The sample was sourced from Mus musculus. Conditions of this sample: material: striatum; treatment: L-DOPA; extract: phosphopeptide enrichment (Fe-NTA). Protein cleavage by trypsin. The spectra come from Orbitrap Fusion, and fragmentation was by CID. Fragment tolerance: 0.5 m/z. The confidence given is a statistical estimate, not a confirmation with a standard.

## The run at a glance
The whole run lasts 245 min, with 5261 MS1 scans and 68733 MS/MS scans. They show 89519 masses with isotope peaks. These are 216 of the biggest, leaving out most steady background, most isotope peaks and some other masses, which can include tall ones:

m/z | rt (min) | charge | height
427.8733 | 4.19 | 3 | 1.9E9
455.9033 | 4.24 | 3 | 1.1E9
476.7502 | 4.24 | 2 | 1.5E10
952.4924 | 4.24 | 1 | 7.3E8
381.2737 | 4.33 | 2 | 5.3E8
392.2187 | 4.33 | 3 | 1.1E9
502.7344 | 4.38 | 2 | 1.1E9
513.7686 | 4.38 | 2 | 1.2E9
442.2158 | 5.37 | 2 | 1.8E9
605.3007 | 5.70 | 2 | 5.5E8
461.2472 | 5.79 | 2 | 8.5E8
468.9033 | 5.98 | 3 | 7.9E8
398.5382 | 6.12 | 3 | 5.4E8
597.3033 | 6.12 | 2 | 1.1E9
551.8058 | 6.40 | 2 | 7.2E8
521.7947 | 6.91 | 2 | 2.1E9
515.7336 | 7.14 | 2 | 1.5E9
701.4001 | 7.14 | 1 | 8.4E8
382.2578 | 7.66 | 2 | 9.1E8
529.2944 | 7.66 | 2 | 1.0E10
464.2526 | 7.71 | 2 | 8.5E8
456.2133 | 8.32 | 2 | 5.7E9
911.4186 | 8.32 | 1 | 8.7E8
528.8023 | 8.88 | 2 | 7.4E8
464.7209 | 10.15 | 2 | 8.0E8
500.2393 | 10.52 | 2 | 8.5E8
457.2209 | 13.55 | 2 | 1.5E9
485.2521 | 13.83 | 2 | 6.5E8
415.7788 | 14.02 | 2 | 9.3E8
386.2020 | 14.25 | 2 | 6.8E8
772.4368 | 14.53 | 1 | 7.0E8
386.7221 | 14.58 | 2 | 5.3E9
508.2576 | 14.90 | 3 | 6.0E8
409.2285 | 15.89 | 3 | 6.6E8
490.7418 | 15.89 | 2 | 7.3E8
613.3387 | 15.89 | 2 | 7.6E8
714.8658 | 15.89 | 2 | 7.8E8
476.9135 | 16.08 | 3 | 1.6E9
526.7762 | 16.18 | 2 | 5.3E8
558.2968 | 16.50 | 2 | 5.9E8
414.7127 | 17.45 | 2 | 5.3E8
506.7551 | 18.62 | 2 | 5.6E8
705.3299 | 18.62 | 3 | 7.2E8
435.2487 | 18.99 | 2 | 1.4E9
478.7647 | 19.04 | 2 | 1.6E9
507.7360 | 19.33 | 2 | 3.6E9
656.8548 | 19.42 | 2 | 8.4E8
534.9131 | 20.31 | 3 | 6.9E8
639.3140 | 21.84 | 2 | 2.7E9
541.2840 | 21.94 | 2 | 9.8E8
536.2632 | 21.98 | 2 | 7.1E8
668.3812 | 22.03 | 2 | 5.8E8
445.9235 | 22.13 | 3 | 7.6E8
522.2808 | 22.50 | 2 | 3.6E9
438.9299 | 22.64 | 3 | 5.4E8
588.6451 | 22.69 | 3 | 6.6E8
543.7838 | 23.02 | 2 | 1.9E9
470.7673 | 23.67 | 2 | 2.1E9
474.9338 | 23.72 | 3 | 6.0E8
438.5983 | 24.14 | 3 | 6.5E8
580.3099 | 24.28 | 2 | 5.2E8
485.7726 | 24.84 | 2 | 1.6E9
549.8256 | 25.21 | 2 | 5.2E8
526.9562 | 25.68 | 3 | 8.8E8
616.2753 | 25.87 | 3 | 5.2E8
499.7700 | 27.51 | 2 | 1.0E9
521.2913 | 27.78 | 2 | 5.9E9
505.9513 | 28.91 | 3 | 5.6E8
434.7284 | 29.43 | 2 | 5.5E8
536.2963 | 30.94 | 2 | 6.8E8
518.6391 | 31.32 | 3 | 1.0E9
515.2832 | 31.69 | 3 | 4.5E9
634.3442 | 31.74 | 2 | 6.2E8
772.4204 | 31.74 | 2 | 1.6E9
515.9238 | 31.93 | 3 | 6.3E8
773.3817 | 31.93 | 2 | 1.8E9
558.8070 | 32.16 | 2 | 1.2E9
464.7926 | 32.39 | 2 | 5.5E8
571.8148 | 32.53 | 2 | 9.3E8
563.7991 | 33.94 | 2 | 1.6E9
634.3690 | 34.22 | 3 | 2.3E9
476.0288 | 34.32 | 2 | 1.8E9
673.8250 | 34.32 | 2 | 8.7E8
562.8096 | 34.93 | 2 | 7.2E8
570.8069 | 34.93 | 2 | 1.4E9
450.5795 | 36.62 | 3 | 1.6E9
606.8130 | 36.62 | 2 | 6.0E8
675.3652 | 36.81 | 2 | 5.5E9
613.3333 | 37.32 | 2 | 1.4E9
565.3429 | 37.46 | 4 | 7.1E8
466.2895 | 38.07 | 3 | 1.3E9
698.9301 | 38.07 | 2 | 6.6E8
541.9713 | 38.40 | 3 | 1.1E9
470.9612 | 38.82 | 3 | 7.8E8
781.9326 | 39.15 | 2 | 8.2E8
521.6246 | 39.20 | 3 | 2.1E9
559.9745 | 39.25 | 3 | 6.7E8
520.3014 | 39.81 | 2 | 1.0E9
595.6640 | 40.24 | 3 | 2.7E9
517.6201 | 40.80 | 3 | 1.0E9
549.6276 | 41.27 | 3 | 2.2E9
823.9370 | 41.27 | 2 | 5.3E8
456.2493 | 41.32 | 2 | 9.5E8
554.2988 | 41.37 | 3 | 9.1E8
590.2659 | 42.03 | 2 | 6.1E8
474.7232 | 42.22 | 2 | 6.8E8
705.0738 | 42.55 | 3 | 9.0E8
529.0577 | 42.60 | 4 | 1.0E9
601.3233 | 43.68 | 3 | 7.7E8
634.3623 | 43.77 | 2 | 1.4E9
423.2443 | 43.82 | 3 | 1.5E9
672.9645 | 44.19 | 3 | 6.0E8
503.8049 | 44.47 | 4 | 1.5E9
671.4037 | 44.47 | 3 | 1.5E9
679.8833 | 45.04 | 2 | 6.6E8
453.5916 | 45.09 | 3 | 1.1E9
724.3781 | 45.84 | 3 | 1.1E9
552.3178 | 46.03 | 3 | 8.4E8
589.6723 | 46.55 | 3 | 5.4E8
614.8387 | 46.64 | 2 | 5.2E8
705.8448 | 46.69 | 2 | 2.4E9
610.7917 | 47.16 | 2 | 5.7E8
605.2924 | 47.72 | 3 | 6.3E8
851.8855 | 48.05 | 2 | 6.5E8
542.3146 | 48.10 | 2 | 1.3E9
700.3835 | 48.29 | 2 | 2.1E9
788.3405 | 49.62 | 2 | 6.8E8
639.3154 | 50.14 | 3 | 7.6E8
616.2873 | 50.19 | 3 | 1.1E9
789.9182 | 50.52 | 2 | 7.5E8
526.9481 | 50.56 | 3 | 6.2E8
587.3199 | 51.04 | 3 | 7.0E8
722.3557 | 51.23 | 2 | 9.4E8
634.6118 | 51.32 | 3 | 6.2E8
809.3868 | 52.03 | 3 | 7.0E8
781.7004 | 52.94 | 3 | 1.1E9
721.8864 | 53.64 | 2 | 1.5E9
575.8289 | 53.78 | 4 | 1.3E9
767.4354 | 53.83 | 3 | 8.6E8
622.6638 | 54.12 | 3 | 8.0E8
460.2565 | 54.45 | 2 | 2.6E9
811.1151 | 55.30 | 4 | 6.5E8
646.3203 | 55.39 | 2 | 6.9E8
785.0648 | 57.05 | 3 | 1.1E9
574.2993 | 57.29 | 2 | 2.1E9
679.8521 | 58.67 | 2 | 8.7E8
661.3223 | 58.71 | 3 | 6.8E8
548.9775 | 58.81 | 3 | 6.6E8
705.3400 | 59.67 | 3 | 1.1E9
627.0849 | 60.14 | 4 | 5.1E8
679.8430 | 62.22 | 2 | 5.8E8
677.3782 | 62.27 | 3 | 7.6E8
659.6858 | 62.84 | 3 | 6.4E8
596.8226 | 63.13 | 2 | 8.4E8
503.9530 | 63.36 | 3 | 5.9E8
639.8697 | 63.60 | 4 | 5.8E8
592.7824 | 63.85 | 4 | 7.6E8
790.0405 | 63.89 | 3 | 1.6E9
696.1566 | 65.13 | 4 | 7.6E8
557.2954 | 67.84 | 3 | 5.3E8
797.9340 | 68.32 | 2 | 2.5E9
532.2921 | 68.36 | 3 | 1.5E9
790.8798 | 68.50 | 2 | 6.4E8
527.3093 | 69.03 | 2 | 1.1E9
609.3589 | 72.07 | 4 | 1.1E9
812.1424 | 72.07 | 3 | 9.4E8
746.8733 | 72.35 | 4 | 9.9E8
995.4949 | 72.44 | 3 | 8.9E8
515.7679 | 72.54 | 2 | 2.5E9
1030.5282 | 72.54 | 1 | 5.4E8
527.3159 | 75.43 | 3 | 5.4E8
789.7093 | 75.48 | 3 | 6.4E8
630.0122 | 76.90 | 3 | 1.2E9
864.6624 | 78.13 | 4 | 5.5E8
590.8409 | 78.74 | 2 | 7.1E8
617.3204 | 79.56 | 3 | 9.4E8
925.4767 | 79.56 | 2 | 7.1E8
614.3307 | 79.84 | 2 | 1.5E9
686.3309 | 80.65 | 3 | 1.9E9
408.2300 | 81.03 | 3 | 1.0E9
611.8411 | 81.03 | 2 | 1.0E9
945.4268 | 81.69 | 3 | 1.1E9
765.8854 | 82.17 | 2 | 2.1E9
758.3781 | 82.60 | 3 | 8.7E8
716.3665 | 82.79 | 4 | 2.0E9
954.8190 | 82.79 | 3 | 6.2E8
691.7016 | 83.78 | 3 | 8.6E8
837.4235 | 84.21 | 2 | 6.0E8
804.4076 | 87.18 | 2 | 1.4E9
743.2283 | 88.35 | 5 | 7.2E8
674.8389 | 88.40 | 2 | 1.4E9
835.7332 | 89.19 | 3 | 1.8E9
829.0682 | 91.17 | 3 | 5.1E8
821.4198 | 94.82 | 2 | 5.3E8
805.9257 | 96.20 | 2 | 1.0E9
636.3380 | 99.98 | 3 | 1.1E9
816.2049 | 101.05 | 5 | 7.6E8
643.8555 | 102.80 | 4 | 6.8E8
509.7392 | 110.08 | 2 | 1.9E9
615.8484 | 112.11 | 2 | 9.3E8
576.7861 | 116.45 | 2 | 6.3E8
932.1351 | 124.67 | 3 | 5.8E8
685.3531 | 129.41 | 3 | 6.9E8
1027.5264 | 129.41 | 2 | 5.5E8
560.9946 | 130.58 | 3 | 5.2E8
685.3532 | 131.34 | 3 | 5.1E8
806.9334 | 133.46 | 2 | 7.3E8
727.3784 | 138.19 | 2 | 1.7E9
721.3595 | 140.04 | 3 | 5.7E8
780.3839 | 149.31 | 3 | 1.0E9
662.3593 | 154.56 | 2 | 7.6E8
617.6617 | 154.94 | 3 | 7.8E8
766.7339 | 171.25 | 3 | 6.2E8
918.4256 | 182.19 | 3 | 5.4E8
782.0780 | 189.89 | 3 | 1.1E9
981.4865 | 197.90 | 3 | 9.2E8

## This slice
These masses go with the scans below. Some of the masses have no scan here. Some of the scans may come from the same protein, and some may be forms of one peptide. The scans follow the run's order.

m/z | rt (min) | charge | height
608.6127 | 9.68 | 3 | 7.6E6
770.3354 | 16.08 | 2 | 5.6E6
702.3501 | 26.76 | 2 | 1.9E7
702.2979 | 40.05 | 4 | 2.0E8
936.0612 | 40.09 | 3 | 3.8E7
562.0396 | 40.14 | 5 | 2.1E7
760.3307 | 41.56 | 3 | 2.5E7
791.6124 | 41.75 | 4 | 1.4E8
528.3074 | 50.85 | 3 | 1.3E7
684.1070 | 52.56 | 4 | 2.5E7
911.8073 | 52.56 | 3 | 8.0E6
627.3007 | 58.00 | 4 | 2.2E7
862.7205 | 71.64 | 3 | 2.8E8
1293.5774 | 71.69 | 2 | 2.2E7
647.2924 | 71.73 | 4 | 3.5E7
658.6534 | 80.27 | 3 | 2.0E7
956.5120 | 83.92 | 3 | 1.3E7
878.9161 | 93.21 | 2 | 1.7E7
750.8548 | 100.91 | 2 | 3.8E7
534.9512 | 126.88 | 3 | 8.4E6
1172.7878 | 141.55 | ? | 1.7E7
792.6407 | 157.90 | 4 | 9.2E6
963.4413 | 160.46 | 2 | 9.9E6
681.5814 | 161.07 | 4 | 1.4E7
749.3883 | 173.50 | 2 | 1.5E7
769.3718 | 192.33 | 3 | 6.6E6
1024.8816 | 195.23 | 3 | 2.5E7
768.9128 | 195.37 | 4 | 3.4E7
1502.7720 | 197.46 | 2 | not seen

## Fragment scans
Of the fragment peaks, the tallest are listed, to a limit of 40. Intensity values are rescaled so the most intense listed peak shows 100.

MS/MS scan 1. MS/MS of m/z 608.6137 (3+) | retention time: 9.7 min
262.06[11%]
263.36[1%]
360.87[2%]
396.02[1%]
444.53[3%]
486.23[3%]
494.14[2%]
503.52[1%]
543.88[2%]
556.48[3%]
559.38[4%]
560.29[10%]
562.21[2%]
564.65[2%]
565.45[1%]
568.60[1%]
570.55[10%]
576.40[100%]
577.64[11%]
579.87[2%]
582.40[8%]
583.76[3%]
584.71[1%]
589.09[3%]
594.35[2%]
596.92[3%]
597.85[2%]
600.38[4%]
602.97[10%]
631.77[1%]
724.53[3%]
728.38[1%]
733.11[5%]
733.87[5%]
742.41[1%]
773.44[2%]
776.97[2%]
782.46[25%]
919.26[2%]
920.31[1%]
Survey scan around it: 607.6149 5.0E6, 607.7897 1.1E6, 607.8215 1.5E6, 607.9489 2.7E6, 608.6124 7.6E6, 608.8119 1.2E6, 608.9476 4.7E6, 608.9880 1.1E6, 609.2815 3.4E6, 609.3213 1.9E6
Fragment assignments: y2 +SR 262.06; b11++ 724.53; b4-H3PO4++ 360.87; b12-H3PO4++ 733.11; a2 486.23; prec-H3PO4+++ 576.40; prec-H2O+++ 602.97
Top candidate: [+229.1629]-QRS[+79.9663]HSAGEVGEDSR (prob. 65%) or [+229.1629]-QRSHS[+79.9663]AGEVGEDSR (prob. 30%)
The fragments leave the site open.
Protein: E3 ubiquitin-protein ligase HECW2 (Hecw2, Q6I6G8)

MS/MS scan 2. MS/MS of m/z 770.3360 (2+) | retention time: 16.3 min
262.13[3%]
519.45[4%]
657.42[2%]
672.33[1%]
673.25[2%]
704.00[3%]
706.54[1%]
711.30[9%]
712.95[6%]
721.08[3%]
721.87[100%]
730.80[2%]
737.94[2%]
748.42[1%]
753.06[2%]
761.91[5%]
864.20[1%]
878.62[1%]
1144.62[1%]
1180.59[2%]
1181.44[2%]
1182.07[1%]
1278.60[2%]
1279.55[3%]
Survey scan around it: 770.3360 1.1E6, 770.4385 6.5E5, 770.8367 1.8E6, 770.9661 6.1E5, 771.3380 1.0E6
Fragment assignments: y2 +SR 262.13; b10 1278.60; b10-H3PO4 1180.59
Top candidate: [+229.1629]-SHS[+79.9663]AGEVGEDSR (prob. 40%) or [+229.1629]-S[+79.9663]HSAGEVGEDSR (prob. 20%)
The fragments leave the site open.
Protein: E3 ubiquitin-protein ligase HECW2 (Hecw2, Q6I6G8), if the peptide is right

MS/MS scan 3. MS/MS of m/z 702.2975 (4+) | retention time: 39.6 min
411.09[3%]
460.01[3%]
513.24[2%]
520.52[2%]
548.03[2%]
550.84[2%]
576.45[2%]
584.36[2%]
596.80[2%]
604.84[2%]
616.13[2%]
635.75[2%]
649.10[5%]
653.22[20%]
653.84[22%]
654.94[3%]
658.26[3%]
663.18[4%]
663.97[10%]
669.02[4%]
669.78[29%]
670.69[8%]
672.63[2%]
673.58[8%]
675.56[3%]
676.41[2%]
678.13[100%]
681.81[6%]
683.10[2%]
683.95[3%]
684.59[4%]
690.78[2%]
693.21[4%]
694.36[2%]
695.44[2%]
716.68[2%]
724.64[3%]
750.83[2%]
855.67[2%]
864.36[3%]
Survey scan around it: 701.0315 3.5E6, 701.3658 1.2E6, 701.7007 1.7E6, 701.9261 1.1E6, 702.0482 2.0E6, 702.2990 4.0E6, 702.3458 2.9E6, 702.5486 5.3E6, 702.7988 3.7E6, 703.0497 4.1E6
Fragment assignments: b2 +[+229.1629]-DD 460.01; prec-H3PO4++++ 678.13
Top candidate: [+229.1629]-DDSHS[+79.9663]AEDS[+79.9663]EDEK[+229.1629]DDHK[+229.1629] (prob. 40%) or [+229.1629]-DDS[+79.9663]HSAEDS[+79.9663]EDEK[+229.1629]DDHK[+229.1629] (prob. 25%) or [+229.1629]-DDS[+79.9663]HS[+79.9663]AEDSEDEK[+229.1629]DDHK[+229.1629] (prob. 20%)
The fragments leave the site open.
Protein: Nuclear ubiquitous casein and cyclin-dependent kinase substrate 1 (Nucks1, Q80XU3)

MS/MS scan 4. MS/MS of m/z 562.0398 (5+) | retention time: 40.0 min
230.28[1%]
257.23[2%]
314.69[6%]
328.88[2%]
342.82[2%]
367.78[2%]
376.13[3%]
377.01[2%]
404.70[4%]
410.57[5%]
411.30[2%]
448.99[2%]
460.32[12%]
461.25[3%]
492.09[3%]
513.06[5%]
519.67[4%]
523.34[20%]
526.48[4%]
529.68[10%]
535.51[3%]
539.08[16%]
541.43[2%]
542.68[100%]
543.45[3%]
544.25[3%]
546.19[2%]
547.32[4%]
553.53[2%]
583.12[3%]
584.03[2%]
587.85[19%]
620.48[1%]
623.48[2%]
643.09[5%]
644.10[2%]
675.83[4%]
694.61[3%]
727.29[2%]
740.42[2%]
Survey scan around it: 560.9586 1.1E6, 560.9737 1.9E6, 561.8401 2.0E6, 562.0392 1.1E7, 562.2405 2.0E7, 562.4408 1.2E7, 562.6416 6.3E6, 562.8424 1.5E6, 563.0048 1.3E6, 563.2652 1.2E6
Fragment assignments: y1 +K[+229.1629] 376.13; b2 +[+229.1629]-DD 460.32; b3 +S 547.32; b11-H3PO4++ 740.42; prec-H3PO4^5 542.68; b2 13C 461.25
Top candidate: [+229.1629]-DDSHS[+79.9663]AEDS[+79.9663]EDEK[+229.1629]DDHK[+229.1629] (prob. 75%) or [+229.1629]-DDS[+79.9663]HSAEDS[+79.9663]EDEK[+229.1629]DDHK[+229.1629] (prob. 20%) or [+229.1629]-DDS[+79.9663]HS[+79.9663]AEDSEDEK[+229.1629]DDHK[+229.1629] (prob. 5%)
The fragments leave the site open.
Protein: Nuclear ubiquitous casein and cyclin-dependent kinase substrate 1 (Nucks1, Q80XU3)

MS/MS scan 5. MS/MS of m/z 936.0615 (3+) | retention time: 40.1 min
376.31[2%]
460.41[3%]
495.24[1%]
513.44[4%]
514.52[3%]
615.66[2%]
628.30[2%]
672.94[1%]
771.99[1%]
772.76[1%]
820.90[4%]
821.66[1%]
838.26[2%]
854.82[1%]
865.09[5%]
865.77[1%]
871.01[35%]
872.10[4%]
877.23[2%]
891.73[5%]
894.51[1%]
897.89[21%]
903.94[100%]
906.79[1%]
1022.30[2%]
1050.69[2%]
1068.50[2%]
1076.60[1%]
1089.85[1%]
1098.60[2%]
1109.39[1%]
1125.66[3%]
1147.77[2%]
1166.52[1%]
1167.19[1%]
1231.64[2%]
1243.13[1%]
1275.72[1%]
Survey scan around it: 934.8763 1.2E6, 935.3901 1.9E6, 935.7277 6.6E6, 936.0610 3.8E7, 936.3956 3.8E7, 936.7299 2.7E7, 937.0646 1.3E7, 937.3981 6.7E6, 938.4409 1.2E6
Fragment assignments: y2 +HK[+229.1629] 513.44; y3 +D 628.30; y9++ 820.90; y16++ 1231.64; b2 +[+229.1629]-DD 460.41; b8 1166.52; b15++ 1147.77; b8-H3PO4 1068.50; b15-H3PO4++ 1098.60
Top candidate: [+229.1629]-DDS[+79.9663]HSAEDS[+79.9663]EDEK[+229.1629]DDHK[+229.1629] (prob. 55%) or [+229.1629]-DDSHS[+79.9663]AEDS[+79.9663]EDEK[+229.1629]DDHK[+229.1629] (prob. 40%)
The fragments leave the site open.
Protein: Nuclear ubiquitous casein and cyclin-dependent kinase substrate 1 (Nucks1, Q80XU3)

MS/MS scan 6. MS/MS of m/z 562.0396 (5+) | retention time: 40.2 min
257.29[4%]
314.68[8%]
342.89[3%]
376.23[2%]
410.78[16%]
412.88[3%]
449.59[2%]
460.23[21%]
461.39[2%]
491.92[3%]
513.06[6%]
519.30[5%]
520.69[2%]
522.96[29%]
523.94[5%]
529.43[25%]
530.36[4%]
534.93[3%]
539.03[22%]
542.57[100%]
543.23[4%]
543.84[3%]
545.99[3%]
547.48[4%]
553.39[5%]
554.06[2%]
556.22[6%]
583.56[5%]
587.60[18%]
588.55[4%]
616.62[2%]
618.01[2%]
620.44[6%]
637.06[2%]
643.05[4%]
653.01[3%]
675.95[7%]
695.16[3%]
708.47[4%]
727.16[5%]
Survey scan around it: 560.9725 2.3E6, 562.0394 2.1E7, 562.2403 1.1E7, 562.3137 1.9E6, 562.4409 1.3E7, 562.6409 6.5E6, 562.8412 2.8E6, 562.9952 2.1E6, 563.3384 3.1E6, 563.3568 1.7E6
Fragment assignments: y1 +K[+229.1629] 376.23; y3++ +DH 314.68; b2 +[+229.1629]-DD 460.23; b3-H2O 529.43; b6-H3PO4++ 412.88; b8-H3PO4++ 534.93; a3 519.30; prec-H3PO4^5 542.57; b2 13C 461.39; b3-H2O 13C 530.36
Top candidate: [+229.1629]-DDSHS[+79.9663]AEDS[+79.9663]EDEK[+229.1629]DDHK[+229.1629] (prob. 65%) or [+229.1629]-DDS[+79.9663]HSAEDS[+79.9663]EDEK[+229.1629]DDHK[+229.1629] (prob. 30%)
The fragments leave the site open.
Protein: Nuclear ubiquitous casein and cyclin-dependent kinase substrate 1 (Nucks1, Q80XU3)

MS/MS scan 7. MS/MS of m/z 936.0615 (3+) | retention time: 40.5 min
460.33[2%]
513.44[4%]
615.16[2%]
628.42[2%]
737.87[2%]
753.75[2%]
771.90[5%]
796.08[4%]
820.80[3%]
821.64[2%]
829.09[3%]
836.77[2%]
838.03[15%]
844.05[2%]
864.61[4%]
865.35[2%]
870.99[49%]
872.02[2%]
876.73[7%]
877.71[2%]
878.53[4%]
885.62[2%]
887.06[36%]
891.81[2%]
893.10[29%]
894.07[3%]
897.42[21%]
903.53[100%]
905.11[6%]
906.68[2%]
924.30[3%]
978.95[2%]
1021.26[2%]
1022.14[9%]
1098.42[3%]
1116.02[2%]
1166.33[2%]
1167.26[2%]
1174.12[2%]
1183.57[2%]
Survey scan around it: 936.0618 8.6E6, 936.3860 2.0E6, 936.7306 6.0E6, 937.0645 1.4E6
Fragment assignments: y2 +HK[+229.1629] 513.44; y9++ 820.80; y10++ +D 878.53; y13++ +SAE 1022.14; y9-H3PO4++ 771.90; b15-H3PO4++ 1098.42; prec-H3PO4+++ 903.53
Top candidate: [+229.1629]-DDS[+79.9663]HSAEDS[+79.9663]EDEK[+229.1629]DDHK[+229.1629] (prob. 70%) or [+229.1629]-DDSHS[+79.9663]AEDS[+79.9663]EDEK[+229.1629]DDHK[+229.1629] (prob. 25%)
The fragments leave the site open.
Protein: Nuclear ubiquitous casein and cyclin-dependent kinase substrate 1 (Nucks1, Q80XU3)

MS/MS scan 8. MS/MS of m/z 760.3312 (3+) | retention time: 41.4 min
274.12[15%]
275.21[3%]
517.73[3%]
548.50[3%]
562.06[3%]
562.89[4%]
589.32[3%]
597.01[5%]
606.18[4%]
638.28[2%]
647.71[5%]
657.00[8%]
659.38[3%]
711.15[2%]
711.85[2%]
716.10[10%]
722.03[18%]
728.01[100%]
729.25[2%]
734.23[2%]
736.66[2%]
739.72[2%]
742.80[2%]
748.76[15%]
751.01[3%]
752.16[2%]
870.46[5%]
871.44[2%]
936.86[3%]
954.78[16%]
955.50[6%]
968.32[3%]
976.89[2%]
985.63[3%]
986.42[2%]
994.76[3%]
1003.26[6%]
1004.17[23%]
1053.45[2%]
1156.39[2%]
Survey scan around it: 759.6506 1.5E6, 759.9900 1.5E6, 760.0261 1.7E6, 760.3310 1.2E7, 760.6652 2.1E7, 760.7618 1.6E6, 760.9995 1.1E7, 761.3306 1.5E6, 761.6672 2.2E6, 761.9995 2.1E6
Fragment assignments: y2 +VR 274.12; y5 +AED 589.32; y10 1156.39; b15++ 1003.26; y8-H3PO4 870.46; y11-H2O++ 638.28; b14-H2O++ 936.86; b15-H3PO4++ 954.78; b16-H3PO4++ 1004.17; prec-H3PO4+++ 728.01
Top candidate: [+229.1629]-VMHTQC[+57.0215]HSTPDS[+79.9663]AEDVR (prob. 75%) or [+229.1629]-VMHTQC[+57.0215]HST[+79.9663]PDSAEDVR (prob. 20%) or [+229.1629]-VMHTQC[+57.0215]HS[+79.9663]TPDSAEDVR (prob. 5%)
The fragments leave the site open.
Protein: Alpha-2-HS-glycoprotein (Ahsg, P29699)

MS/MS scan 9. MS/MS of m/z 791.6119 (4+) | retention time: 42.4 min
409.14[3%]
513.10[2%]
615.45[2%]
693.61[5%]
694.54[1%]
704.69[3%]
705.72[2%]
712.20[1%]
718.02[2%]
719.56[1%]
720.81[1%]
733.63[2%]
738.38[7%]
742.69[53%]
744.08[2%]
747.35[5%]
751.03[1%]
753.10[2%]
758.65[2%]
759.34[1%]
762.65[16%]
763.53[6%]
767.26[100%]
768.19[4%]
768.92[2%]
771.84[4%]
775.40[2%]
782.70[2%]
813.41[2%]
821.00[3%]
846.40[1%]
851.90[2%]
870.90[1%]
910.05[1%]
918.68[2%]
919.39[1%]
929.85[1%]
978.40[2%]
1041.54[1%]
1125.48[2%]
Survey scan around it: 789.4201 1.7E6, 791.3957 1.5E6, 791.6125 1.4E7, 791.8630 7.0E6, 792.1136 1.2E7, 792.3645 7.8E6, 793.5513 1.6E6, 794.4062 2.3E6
Fragment assignments: y6++ 615.45; y9++ +S[+79.9663]ED 821.00; y12++ +AED 978.40; b9++ 762.65; y9-H3PO4++ 771.84; b16-H3PO4+++ 851.90; prec-H3PO4++++ 767.26
Top candidate: [+229.1629]-K[+229.1629]DDSHS[+79.9663]AEDS[+79.9663]EDEK[+229.1629]DDHK[+229.1629] (prob. 65%) or [+229.1629]-K[+229.1629]DDS[+79.9663]HSAEDS[+79.9663]EDEK[+229.1629]DDHK[+229.1629] (prob. 30%)
The fragments leave the site open.
Protein: Nuclear ubiquitous casein and cyclin-dependent kinase substrate 1 (Nucks1, Q80XU3)

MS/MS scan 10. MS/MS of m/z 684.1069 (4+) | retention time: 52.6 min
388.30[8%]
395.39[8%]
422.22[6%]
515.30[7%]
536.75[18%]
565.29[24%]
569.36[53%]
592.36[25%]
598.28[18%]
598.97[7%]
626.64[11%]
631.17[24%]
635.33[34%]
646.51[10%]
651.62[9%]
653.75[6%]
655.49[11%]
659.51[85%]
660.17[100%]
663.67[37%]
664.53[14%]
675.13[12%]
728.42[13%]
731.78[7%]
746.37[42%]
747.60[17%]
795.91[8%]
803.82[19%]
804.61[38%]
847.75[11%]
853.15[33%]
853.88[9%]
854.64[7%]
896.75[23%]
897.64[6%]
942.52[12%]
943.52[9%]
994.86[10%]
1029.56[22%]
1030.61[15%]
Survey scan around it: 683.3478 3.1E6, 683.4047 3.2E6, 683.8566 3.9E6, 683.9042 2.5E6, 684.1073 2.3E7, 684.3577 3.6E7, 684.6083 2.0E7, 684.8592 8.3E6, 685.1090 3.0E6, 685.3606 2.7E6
Fragment assignments: y3 +ESK[+229.1629] 592.36; y9++ 804.61; y10++ +P 853.15; y10+++ 569.36; y11++ +S 896.75; y13++ +PV 994.86; y13+++ 663.67; b2 +[+229.1629]-GT 388.30; b6 746.37; b7++ +P 422.22; b8 +V 942.52; b9 +S 1029.56; b9++ 515.30; y11-H3PO4++ 847.75; b6-H2O 728.42; b8 13C 943.52; b9 13C 1030.61
Top candidate: [+229.1629]-GTPSSSPVSPQES[+79.9663]PK[+229.1629]HESK[+229.1629] (prob. 90%) or [+229.1629]-GTPSSSPVSPQESPK[+229.1629]HES[+79.9663]K[+229.1629] (prob. 5%)
The fragments leave the site open.
Protein: Sorbin and SH3 domain-containing protein 1 (Sorbs1, Q62417)

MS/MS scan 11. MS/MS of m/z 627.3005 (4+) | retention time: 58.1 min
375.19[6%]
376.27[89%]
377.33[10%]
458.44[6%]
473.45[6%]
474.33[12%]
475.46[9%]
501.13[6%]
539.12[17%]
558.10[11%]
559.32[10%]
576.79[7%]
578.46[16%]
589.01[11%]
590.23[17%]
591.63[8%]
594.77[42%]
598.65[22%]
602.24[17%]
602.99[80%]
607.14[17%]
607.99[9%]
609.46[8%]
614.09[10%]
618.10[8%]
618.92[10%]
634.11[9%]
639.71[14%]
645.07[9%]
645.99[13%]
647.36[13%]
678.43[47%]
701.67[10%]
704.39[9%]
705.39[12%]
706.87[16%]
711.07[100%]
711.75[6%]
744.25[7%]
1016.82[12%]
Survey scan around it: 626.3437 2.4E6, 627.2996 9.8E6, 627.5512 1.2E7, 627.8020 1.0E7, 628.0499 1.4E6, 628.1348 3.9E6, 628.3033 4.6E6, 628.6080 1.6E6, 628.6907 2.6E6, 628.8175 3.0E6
Fragment assignments: y1 +K[+229.1629] 376.27; y3 +DV 590.23; y4++ +K[+229.1629] 474.33; y5++ +E 539.12; y7++ +SE 647.36; y8++ +D 704.39; y2-NH3 458.44; b7-H3PO4++ 501.13; b9-H3PO4++ 602.24; b10-H2O++ 706.87; b13++ or b14-H3PO4++ 1016.82; prec-H3PO4++++ 602.99; y1 13C 377.33
Top candidate: [+229.1629]-NSQEDS[+79.9663]EDSEEK[+229.1629]DVK[+229.1629] (prob. 75%) or [+229.1629]-NS[+79.9663]QEDSEDSEEK[+229.1629]DVK[+229.1629] (prob. 20%)
The fragments leave the site open.
Protein: Nuclear ubiquitous casein and cyclin-dependent kinase substrate 1 (Nucks1, Q80XU3)

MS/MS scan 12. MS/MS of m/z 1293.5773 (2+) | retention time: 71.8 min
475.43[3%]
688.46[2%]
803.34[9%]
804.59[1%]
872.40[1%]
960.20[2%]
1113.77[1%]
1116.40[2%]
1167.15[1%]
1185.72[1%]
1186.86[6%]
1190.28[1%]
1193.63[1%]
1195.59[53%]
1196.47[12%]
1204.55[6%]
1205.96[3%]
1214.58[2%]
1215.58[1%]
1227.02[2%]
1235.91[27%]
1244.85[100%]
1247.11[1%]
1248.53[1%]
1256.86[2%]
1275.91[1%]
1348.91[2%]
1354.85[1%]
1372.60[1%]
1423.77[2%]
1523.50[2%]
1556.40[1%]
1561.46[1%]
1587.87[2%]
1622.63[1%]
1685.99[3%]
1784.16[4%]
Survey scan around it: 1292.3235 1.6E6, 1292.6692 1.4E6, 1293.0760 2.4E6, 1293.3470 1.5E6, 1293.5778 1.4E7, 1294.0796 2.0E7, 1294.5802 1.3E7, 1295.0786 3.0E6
Fragment assignments: y2 +VK[+229.1629] 475.43; y6 1205.96; y10 1784.16; b5 803.34; b8 +S[+79.9663]ED 1214.58; y10-H3PO4 1685.99; b6-H3PO4 872.40; prec-H3PO4++ 1244.85; b8 13C 1215.58
Top candidate: [+229.1629]-NSQEDS[+79.9663]EDS[+79.9663]EEK[+229.1629]DVK[+229.1629] (prob. 90%)
Protein: Nuclear ubiquitous casein and cyclin-dependent kinase substrate 1 (Nucks1, Q80XU3)

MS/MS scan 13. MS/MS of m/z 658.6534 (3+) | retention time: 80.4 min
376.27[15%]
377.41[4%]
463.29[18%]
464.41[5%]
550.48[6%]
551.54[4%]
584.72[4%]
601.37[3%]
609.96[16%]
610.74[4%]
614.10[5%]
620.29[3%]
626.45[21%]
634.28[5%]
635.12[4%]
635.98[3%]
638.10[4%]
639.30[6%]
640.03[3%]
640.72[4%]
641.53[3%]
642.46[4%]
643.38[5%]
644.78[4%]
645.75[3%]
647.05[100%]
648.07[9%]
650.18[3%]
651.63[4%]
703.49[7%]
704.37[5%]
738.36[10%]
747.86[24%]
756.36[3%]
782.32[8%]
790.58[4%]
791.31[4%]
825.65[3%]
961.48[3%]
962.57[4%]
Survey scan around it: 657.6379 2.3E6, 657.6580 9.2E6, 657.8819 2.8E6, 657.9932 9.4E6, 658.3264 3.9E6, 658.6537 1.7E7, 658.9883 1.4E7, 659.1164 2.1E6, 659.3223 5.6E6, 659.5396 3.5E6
Fragment assignments: y1 +K[+229.1629] 376.27; y2 +S 463.29; y3 +S 550.48; y5 +ST 738.36; b6 782.32; b13++ 756.36; b10-H2O++ 609.96; prec-H3PO4+++ 626.45; y1 13C 377.41; y2 13C 464.41
Top candidate: [+229.1629]-SSSFGSVS[+79.9663]TSSTSSK[+229.1629] (prob. 30%) or [+229.1629]-SSSFGS[+79.9663]VSTSSTSSK[+229.1629] (prob. 15%) or [+229.1629]-SSS[+79.9663]FGSVSTSSTSSK[+229.1629] (prob. 10%) or [+229.1629]-SS[+79.9663]SFGSVSTSSTSSK[+229.1629] (prob. 10%)
The fragments leave the site open.
Protein: Sorting nexin-16 (Snx16, Q8C080), if the peptide is right

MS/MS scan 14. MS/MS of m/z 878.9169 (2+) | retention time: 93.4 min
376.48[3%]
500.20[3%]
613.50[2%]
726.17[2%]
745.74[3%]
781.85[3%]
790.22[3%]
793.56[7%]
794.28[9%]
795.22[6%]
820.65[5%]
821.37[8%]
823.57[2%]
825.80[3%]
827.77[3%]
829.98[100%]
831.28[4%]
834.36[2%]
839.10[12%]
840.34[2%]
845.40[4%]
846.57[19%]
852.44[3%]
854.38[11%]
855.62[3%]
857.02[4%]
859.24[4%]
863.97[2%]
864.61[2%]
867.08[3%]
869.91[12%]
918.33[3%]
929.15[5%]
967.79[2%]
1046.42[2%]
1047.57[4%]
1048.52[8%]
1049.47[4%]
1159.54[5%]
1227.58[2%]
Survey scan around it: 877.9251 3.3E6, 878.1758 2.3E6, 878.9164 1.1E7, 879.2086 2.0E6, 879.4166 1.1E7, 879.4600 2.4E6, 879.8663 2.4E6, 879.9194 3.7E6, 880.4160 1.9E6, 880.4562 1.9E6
Fragment assignments: y7 918.33; y8 +Q 1046.42; y9 +I 1159.54; b5 839.10; b8 +QME 1227.58; b3-H3PO4 500.20; b4-H3PO4 613.50; b5-H2O 821.37; prec-H3PO4++ 829.98; prec-H2O++ 869.91
Top candidate: [+229.1629]-SNS[+79.9663]IQQMEQLNR (prob. 60%) or [+229.1629]-S[+79.9663]NSIQQMEQLNR (prob. 30%)
The fragments leave the site open.
Protein: E3 ubiquitin-protein ligase HECW2 (Hecw2, Q6I6G8)

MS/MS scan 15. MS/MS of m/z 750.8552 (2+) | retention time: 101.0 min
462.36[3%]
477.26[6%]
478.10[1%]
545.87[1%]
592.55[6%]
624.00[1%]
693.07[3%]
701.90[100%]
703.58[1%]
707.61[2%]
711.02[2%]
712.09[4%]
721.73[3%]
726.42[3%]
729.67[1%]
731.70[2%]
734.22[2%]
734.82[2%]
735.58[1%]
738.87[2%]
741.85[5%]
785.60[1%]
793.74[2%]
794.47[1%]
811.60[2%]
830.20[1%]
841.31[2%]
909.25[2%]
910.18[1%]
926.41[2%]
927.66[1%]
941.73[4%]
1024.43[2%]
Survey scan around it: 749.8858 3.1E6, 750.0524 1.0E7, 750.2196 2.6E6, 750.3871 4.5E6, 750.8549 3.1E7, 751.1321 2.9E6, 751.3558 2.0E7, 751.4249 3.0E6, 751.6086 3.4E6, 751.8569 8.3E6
Fragment assignments: y3 +DTK[+229.1629] 592.55; y6 +FSD 941.73; b6 1024.43; b2-H3PO4 462.36; b5-H3PO4 811.60; b6-H3PO4 926.41; prec-H3PO4++ 701.90
Top candidate: [+229.1629]-YS[+79.9663]FSDDTK[+229.1629] (prob. 98%)
Protein: Sorbin and SH3 domain-containing protein 1 (Sorbs1, Q62417)

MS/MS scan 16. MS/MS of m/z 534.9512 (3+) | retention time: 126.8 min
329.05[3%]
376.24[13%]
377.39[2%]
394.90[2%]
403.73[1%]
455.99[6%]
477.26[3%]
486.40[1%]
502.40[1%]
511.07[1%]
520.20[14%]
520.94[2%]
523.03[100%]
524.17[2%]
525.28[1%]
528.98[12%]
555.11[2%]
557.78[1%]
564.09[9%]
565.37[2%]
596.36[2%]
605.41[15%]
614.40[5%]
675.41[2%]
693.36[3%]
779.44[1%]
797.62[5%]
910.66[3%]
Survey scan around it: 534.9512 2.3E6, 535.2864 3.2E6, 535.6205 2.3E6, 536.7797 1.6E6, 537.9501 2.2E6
Fragment assignments: y1 +K[+229.1629] 376.24; y2 +T 477.26; y4 +ES 693.36; b6 910.66; b6++ 455.99; b7++ +E 520.20; b9++ +ST 614.40; b9-H3PO4++ 565.37; b9-H2O++ 605.41; b8++ or y3 564.09; prec-H2O+++ 528.98; y1 13C 377.39
Top candidate: [+229.1629]-S[+79.9663]AESLLESTK[+229.1629] (prob. 55%) or [+229.1629]-SAES[+79.9663]LLESTK[+229.1629] (prob. 40%)
The fragments leave the site open.
Protein: Sorbin and SH3 domain-containing protein 1 (Sorbs1, Q62417)

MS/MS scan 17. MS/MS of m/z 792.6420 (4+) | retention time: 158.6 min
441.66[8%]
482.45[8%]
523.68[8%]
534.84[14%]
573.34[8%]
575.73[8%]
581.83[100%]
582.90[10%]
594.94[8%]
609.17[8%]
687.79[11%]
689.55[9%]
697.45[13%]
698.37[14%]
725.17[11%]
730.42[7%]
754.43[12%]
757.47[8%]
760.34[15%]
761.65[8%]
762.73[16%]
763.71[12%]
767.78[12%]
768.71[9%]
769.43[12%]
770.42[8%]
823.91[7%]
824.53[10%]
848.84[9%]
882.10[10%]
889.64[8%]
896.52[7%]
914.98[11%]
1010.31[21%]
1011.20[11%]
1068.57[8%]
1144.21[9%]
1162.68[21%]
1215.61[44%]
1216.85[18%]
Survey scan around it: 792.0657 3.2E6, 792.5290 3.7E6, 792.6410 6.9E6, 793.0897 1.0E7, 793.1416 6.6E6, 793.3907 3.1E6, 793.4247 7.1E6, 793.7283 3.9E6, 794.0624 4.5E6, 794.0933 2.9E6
Fragment assignments: y3 +C[+57.0215]FR 482.45; y5 +ES 698.37; y6 +A 769.43; y10++ 575.73; y13++ +EEN 761.65; y17++ 1068.57; b15++ 1010.31
Top candidate: [+229.1629]-LGPPSS[+79.9663]PSAADK[+229.1629]EENPAVLAESC[+57.0215]FR (prob. 50%) or [+229.1629]-LGPPSSPS[+79.9663]AADK[+229.1629]EENPAVLAESC[+57.0215]FR (prob. 20%) or [+229.1629]-LGPPS[+79.9663]SPSAADK[+229.1629]EENPAVLAESC[+57.0215]FR (prob. 15%)
The fragments leave the site open.
Protein: Protein EFR3 homolog A (Efr3a, Q8BG67)

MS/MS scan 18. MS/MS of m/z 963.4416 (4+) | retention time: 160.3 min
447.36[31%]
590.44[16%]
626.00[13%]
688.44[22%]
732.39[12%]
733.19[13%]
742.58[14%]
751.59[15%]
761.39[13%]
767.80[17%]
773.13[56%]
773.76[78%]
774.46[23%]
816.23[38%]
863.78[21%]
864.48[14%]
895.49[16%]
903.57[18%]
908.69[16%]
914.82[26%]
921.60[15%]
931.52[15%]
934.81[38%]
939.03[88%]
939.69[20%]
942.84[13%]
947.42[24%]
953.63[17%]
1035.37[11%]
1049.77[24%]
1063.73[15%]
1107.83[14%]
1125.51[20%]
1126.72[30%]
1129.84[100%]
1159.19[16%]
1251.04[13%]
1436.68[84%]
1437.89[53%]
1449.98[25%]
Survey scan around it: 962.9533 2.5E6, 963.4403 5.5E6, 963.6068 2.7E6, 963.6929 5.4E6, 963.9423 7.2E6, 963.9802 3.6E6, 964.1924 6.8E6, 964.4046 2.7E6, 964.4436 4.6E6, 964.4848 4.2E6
Fragment assignments: y9 1125.51; y12 +PTI 1436.68; y23+++ 934.81; y24++ +P 1449.98; b4 688.44; b5 +Q 816.23; b6 +H 953.63; b8++ +PE 590.44; b9++ +A 626.00; b11++ +VN 732.39; b25+++ 1063.73; y6-H2O 774.46; b18-H3PO4++ 1159.19; b18-H3PO4+++ 773.13; b14++ or b22+++ 947.42; prec-H3PO4++++ 939.03
Top candidate: [+229.1629]-EAEEQHPEAVNWEDRPST[+79.9663]PTILGYEVMEER (prob. 55%) or [+229.1629]-EAEEQHPEAVNWEDRPS[+79.9663]TPTILGYEVMEER (prob. 30%)
The fragments leave the site open.
Protein: Sorting nexin-16 (Snx16, Q8C080)

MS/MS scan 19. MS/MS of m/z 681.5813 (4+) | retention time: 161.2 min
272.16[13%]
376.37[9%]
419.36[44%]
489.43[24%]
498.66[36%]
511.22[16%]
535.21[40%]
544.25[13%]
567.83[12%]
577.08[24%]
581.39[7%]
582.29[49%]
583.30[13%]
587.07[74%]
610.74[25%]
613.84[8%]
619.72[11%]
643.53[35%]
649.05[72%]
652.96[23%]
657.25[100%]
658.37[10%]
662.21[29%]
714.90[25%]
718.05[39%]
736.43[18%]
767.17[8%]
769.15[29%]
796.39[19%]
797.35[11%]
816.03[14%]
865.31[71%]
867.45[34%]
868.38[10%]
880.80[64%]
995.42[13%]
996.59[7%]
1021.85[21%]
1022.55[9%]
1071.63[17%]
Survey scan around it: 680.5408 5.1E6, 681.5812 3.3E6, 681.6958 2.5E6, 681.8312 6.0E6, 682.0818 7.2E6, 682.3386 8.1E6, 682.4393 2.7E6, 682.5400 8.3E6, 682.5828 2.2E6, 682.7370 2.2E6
Fragment assignments: y2 +PR 272.16; y3 +F 419.36; y4 +Y 582.29; y6 +DV 796.39; y7 +A 867.45; y8 +Q 995.42; b12++ 767.17; b17++ 1021.85; b18++ +V 1071.63; b12-H3PO4++ or y19+++ 718.05; y15++ or b14++ 865.31; prec-H3PO4++++ 657.25; y4 13C 583.30; y6 13C 797.35; y7 13C 868.38; y8 13C 996.59
Top candidate: [+229.1629]-LDDGHLNNSLGS[+79.9663]PVQADVYFPR (prob. 75%) or [+229.1629]-LDDGHLNNS[+79.9663]LGSPVQADVYFPR (prob. 10%)
The fragments leave the site open.
Protein: Galectin-related protein (Lgalsl, Q8VED9)

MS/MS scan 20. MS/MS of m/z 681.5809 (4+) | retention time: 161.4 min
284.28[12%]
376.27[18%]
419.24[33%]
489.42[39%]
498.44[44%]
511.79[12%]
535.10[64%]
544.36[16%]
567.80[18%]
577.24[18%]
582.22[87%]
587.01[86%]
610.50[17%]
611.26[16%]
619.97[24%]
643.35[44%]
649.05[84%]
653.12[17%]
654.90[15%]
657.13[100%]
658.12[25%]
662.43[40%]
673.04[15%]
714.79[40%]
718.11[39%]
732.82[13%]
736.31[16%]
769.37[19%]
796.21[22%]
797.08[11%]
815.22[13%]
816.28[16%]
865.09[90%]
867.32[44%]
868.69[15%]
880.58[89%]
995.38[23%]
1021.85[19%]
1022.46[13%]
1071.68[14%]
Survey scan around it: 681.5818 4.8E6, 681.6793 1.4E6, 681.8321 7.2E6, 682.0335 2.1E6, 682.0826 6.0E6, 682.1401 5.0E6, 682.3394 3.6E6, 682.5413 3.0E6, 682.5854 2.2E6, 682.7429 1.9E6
Fragment assignments: y3 +FPR 419.24; y4 +Y 582.22; y6 +DV 796.21; y7 +A 867.32; y8 +Q 995.38; b10++ 654.90; b13++ +GS[+79.9663]P 815.22; b14++ +V 865.09; b17++ +QAD 1021.85; b18++ +V 1071.68; b12-H3PO4++ or y19+++ 718.11; y15-H3PO4++ or b14-H3PO4++ 816.28; prec-H3PO4++++ 657.13; y6 13C 797.08
Top candidate: [+229.1629]-LDDGHLNNSLGS[+79.9663]PVQADVYFPR (prob. 85%) or [+229.1629]-LDDGHLNNS[+79.9663]LGSPVQADVYFPR (prob. 5%)
The fragments leave the site open.
Protein: Galectin-related protein (Lgalsl, Q8VED9)

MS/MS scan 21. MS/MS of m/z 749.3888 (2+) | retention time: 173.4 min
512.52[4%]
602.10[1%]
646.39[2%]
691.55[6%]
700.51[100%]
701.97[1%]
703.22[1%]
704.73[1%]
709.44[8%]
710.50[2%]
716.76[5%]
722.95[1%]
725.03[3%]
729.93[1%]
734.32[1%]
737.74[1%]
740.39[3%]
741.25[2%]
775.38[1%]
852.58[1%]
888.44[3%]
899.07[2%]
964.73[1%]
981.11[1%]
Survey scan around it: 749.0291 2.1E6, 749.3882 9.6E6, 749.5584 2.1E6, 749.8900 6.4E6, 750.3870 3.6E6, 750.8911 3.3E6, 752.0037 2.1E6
Fragment assignments: y5 646.39; y7 +IE 888.44; prec-H3PO4++ 700.51; prec-H2O++ 740.39
Top candidate: [+229.1629]-VGGS[+79.9663]IENLLMR (prob. 90%)
Protein: Sorbin and SH3 domain-containing protein 1 (Sorbs1, Q62417)

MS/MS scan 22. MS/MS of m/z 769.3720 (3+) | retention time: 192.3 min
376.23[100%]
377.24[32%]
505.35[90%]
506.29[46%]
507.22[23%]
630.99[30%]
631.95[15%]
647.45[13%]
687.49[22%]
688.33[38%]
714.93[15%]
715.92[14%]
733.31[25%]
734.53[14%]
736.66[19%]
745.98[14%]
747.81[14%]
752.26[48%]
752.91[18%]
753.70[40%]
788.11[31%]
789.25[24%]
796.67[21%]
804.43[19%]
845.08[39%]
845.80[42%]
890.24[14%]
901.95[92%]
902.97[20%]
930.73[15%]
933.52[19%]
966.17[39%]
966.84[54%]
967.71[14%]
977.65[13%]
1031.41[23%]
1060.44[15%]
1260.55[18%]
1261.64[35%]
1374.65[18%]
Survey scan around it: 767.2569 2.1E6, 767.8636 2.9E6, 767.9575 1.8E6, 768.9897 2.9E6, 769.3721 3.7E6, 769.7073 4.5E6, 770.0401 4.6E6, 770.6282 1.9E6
Fragment assignments: y1 +K[+229.1629] 376.23; y2 +E 505.35; y4 +DL 733.31; y5 +A 804.43; y6 +E 933.52; y10 1374.65; y10++ 688.33; b6 1060.44; b8 +AE 1260.55; b8++ 630.99; b9++ +L 687.49; b10++ +E 752.26; b12++ +AD 845.08; b14++ +LE 966.17; prec-H3PO4+++ 736.66; y1 13C 377.24
Top candidate: [+229.1629]-DLS[+79.9663]FC[+57.0215]QAELEADLEK[+229.1629] (prob. 99%)
Protein: Sorbin and SH3 domain-containing protein 1 (Sorbs1, Q62417)

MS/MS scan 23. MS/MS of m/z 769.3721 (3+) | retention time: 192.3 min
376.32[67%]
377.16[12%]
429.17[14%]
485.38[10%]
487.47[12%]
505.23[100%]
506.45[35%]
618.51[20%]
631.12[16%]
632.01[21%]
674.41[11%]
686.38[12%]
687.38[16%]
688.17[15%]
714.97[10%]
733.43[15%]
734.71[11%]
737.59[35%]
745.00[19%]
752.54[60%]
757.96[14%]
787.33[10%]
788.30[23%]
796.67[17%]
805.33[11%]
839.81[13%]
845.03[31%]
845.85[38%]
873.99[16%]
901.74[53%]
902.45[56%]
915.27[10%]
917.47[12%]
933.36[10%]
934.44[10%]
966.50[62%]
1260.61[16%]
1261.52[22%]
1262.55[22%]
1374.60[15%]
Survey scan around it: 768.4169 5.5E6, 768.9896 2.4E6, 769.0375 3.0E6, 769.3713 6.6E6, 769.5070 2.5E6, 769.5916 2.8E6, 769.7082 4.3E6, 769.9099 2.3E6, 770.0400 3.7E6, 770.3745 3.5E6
Same precursor as scan 22 and at about the same time. Shared peaks include that scan's b8++, b9++, b12++, y1, y2, y4, y6 and y10.
Fragment assignments: y1 +K[+229.1629] 376.32; y2 +E 505.23; y3 +L 618.51; y4 +D 733.43; y6 +EA 933.36; y10 1374.60; b8 1260.61; b8++ 631.12; b9++ +L 687.38; b12++ +EAD 845.03; b13++ +L 901.74; y2-H2O 487.47; b4-H3PO4 674.41; b11++ or y5-NH3 787.33; y1 13C 377.16
Top candidate: [+229.1629]-DLS[+79.9663]FC[+57.0215]QAELEADLEK[+229.1629] (prob. 99%)
Protein: Sorbin and SH3 domain-containing protein 1 (Sorbs1, Q62417)

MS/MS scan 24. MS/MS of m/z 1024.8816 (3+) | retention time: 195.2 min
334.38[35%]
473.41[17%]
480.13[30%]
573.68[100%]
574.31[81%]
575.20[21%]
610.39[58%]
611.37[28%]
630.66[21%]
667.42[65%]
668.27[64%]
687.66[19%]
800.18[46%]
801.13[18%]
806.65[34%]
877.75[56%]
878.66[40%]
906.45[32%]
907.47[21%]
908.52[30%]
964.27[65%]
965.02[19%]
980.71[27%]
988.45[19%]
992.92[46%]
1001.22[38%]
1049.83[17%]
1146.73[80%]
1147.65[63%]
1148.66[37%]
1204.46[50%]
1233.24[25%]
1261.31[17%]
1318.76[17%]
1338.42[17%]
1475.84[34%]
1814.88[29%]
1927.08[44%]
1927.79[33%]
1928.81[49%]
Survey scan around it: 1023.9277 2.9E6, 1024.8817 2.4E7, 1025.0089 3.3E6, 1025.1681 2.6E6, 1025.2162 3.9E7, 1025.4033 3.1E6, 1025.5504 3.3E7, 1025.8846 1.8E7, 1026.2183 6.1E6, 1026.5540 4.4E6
Fragment assignments: y2 +PK[+229.1629] 473.41; y4 +PP 667.42; y4++ 334.38; y6 +PL 877.75; y9 +PGD 1146.73; y10++ +L 630.66; y13++ +PEL 800.18; b4 610.39; b8 980.71; b16 1927.08; b16++ 964.27; y8 or b19-H3PO4++ 1049.83; b4 13C 611.37; y6 13C 878.66; y9 13C 1147.65
Top candidate: [+229.1629]-GIPLPTGDTS[+79.9663]PEPELLPGDPLPPPK[+229.1629] (prob. 75%) or [+229.1629]-GIPLPTGDT[+79.9663]SPEPELLPGDPLPPPK[+229.1629] (prob. 10%)
The fragments leave the site open.
Protein: Eukaryotic translation initiation factor 3 subunit G (Eif3g, Q9Z1D1)

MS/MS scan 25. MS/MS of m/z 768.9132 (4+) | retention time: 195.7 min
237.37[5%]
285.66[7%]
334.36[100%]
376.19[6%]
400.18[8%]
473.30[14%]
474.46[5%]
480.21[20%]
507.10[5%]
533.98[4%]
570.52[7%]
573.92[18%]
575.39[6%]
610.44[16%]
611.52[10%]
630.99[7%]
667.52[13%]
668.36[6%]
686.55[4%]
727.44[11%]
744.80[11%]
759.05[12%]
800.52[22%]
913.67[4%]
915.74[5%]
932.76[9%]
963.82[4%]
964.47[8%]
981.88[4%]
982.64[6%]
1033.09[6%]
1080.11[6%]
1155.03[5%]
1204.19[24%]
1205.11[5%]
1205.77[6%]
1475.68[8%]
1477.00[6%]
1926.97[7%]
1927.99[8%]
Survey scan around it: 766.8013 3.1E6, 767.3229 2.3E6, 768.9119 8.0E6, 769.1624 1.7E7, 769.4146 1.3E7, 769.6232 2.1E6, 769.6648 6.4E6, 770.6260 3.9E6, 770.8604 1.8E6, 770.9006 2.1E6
Fragment assignments: y1 +K[+229.1629] 376.19; y2 +P 473.30; y2++ 237.37; y3 +P 570.52; y3++ 285.66; y4 +P 667.52; y4++ 334.36; y9++ 573.92; b2 +[+229.1629]-GI 400.18; b4 +PL 610.44; b16 1926.97; b16++ 964.47; b21-H3PO4++ 1155.03; prec-H3PO4++++ 744.80; y2 13C 474.46; y4 13C 668.36; b16 13C 1927.99
Top candidate: [+229.1629]-GIPLPTGDTS[+79.9663]PEPELLPGDPLPPPK[+229.1629] (prob. 65%) or [+229.1629]-GIPLPTGDT[+79.9663]SPEPELLPGDPLPPPK[+229.1629] (prob. 10%) or [+229.1629]-GIPLPT[+79.9663]GDTSPEPELLPGDPLPPPK[+229.1629] (prob. 10%)
The fragments leave the site open.
Protein: Eukaryotic translation initiation factor 3 subunit G (Eif3g, Q9Z1D1)

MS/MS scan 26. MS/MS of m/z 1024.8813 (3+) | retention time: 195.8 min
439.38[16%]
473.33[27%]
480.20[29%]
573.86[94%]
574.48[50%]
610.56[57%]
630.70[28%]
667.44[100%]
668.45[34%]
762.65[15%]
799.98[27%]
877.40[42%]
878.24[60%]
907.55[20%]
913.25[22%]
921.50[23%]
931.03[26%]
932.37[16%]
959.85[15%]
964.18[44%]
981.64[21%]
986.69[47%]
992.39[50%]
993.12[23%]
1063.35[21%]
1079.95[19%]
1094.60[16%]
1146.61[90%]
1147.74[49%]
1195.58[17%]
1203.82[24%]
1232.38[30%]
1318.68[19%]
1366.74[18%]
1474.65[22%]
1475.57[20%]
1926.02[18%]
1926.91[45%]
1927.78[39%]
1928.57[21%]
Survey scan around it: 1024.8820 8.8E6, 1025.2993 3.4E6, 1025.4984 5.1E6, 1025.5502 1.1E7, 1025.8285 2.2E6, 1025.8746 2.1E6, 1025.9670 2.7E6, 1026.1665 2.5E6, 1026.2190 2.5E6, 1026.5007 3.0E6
Fragment assignments: y2 +PK[+229.1629] 473.33; y4 +PP 667.44; y6 +PL 877.40; y6++ 439.38; y9 +PGD 1146.61; y9++ 573.86; y13++ 799.98; y15++ +PE 913.25; y21++ 1232.38; b12 1474.65; b15++ +PEL 907.55; b16 +L 1926.91; b16++ 964.18; b21++ 1203.82; b17-H3PO4 1926.02; prec-H3PO4+++ 992.39; y4 13C 668.45; y9 13C 1147.74; b12 13C 1475.57; b16 13C 1927.78
Top candidate: [+229.1629]-GIPLPTGDTS[+79.9663]PEPELLPGDPLPPPK[+229.1629] (prob. 65%) or [+229.1629]-GIPLPT[+79.9663]GDTSPEPELLPGDPLPPPK[+229.1629] (prob. 15%) or [+229.1629]-GIPLPTGDT[+79.9663]SPEPELLPGDPLPPPK[+229.1629] (prob. 10%)
The fragments leave the site open.
Protein: Eukaryotic translation initiation factor 3 subunit G (Eif3g, Q9Z1D1)

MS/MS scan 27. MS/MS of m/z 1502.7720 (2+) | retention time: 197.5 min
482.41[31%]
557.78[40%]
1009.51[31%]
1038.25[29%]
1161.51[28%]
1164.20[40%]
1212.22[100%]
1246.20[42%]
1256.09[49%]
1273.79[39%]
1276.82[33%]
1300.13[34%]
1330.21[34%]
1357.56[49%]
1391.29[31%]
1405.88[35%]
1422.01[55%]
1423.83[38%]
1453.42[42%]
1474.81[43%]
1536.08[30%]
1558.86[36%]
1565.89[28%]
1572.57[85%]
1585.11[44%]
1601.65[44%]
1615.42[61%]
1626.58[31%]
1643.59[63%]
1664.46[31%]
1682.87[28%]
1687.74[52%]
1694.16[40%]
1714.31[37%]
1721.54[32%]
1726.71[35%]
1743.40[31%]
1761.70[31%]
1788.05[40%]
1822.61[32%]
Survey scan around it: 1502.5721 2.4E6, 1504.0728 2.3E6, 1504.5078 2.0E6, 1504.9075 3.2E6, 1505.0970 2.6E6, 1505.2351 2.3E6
Fragment assignments: no ion series assigned
Top candidate: unassigned

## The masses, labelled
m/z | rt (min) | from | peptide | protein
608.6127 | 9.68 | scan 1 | [+229.1629]-QRS[+79.9663]HSAGEVGEDSR (site uncertain) | Hecw2
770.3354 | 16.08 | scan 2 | [+229.1629]-SHS[+79.9663]AGEVGEDSR (only a guess) | Hecw2, if the peptide is right
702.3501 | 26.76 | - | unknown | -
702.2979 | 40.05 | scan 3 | [+229.1629]-DDSHS[+79.9663]AEDS[+79.9663]EDEK[+229.1629]DDHK[+229.1629] (site uncertain) | Nucks1
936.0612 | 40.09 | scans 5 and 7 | [+229.1629]-DDS[+79.9663]HSAEDS[+79.9663]EDEK[+229.1629]DDHK[+229.1629] (site uncertain) | Nucks1
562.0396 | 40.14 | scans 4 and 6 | [+229.1629]-DDSHS[+79.9663]AEDS[+79.9663]EDEK[+229.1629]DDHK[+229.1629] (site uncertain) | Nucks1
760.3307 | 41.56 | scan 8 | [+229.1629]-VMHTQC[+57.0215]HSTPDS[+79.9663]AEDVR (site uncertain) | Ahsg
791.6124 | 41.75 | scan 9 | [+229.1629]-K[+229.1629]DDSHS[+79.9663]AEDS[+79.9663]EDEK[+229.1629]DDHK[+229.1629] (site uncertain) | Nucks1
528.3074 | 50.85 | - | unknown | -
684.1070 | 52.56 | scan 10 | [+229.1629]-GTPSSSPVSPQES[+79.9663]PK[+229.1629]HESK[+229.1629] (site uncertain) | Sorbs1
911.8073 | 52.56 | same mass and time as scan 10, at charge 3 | [+229.1629]-GTPSSSPVSPQES[+79.9663]PK[+229.1629]HESK[+229.1629] (site uncertain) | Sorbs1
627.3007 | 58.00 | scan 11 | [+229.1629]-NSQEDS[+79.9663]EDSEEK[+229.1629]DVK[+229.1629] (site uncertain) | Nucks1
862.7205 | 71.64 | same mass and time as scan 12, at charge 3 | [+229.1629]-NSQEDS[+79.9663]EDS[+79.9663]EEK[+229.1629]DVK[+229.1629] | Nucks1
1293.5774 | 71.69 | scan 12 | [+229.1629]-NSQEDS[+79.9663]EDS[+79.9663]EEK[+229.1629]DVK[+229.1629] | Nucks1
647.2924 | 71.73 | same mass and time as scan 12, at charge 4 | [+229.1629]-NSQEDS[+79.9663]EDS[+79.9663]EEK[+229.1629]DVK[+229.1629] | Nucks1
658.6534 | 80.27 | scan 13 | [+229.1629]-SSSFGSVS[+79.9663]TSSTSSK[+229.1629] (only a guess) | Snx16, if the peptide is right
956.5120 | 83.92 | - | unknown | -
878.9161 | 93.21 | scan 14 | [+229.1629]-SNS[+79.9663]IQQMEQLNR (site uncertain) | Hecw2
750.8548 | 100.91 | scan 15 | [+229.1629]-YS[+79.9663]FSDDTK[+229.1629] | Sorbs1
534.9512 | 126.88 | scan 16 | [+229.1629]-S[+79.9663]AESLLESTK[+229.1629] (site uncertain) | Sorbs1
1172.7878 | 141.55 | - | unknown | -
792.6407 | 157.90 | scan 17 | [+229.1629]-LGPPSS[+79.9663]PSAADK[+229.1629]EENPAVLAESC[+57.0215]FR (site uncertain) | Efr3a
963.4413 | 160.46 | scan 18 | [+229.1629]-EAEEQHPEAVNWEDRPST[+79.9663]PTILGYEVMEER (site uncertain) | Snx16
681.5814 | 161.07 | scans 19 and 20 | [+229.1629]-LDDGHLNNSLGS[+79.9663]PVQADVYFPR (site uncertain) | Lgalsl
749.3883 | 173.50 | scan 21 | [+229.1629]-VGGS[+79.9663]IENLLMR | Sorbs1
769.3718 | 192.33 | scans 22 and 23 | [+229.1629]-DLS[+79.9663]FC[+57.0215]QAELEADLEK[+229.1629] | Sorbs1
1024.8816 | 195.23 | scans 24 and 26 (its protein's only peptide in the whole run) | [+229.1629]-GIPLPTGDTS[+79.9663]PEPELLPGDPLPPPK[+229.1629] (site uncertain) | Eif3g (rests on one peptide)
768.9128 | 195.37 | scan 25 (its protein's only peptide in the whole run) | [+229.1629]-GIPLPTGDTS[+79.9663]PEPELLPGDPLPPPK[+229.1629] (site uncertain) | Eif3g (rests on one peptide)
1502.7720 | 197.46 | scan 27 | unknown | -

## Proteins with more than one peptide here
- Scans 1 and 14: 2 peptides of E3 ubiquitin-protein ligase HECW2 (Hecw2, Q6I6G8). These scans cover residues 856-867 and 1044-1057 of its 1578 residues. Scan 2 may belong here too.
- Scans 3, 4, 5, 6, 7, 9, 11 and 12: 3 peptides of Nuclear ubiquitous casein and cyclin-dependent kinase substrate 1 (Nucks1, Q80XU3). These scans cover residues 53-67 and 70-87 of its 234 residues.
- Scans 10, 15, 16, 21, 22 and 23: 5 peptides of Sorbin and SH3 domain-containing protein 1 (Sorbs1, Q62417). These scans cover residues 50-68, 253-260, 374-388, 573-583 and 722-731 of its 1290 residues.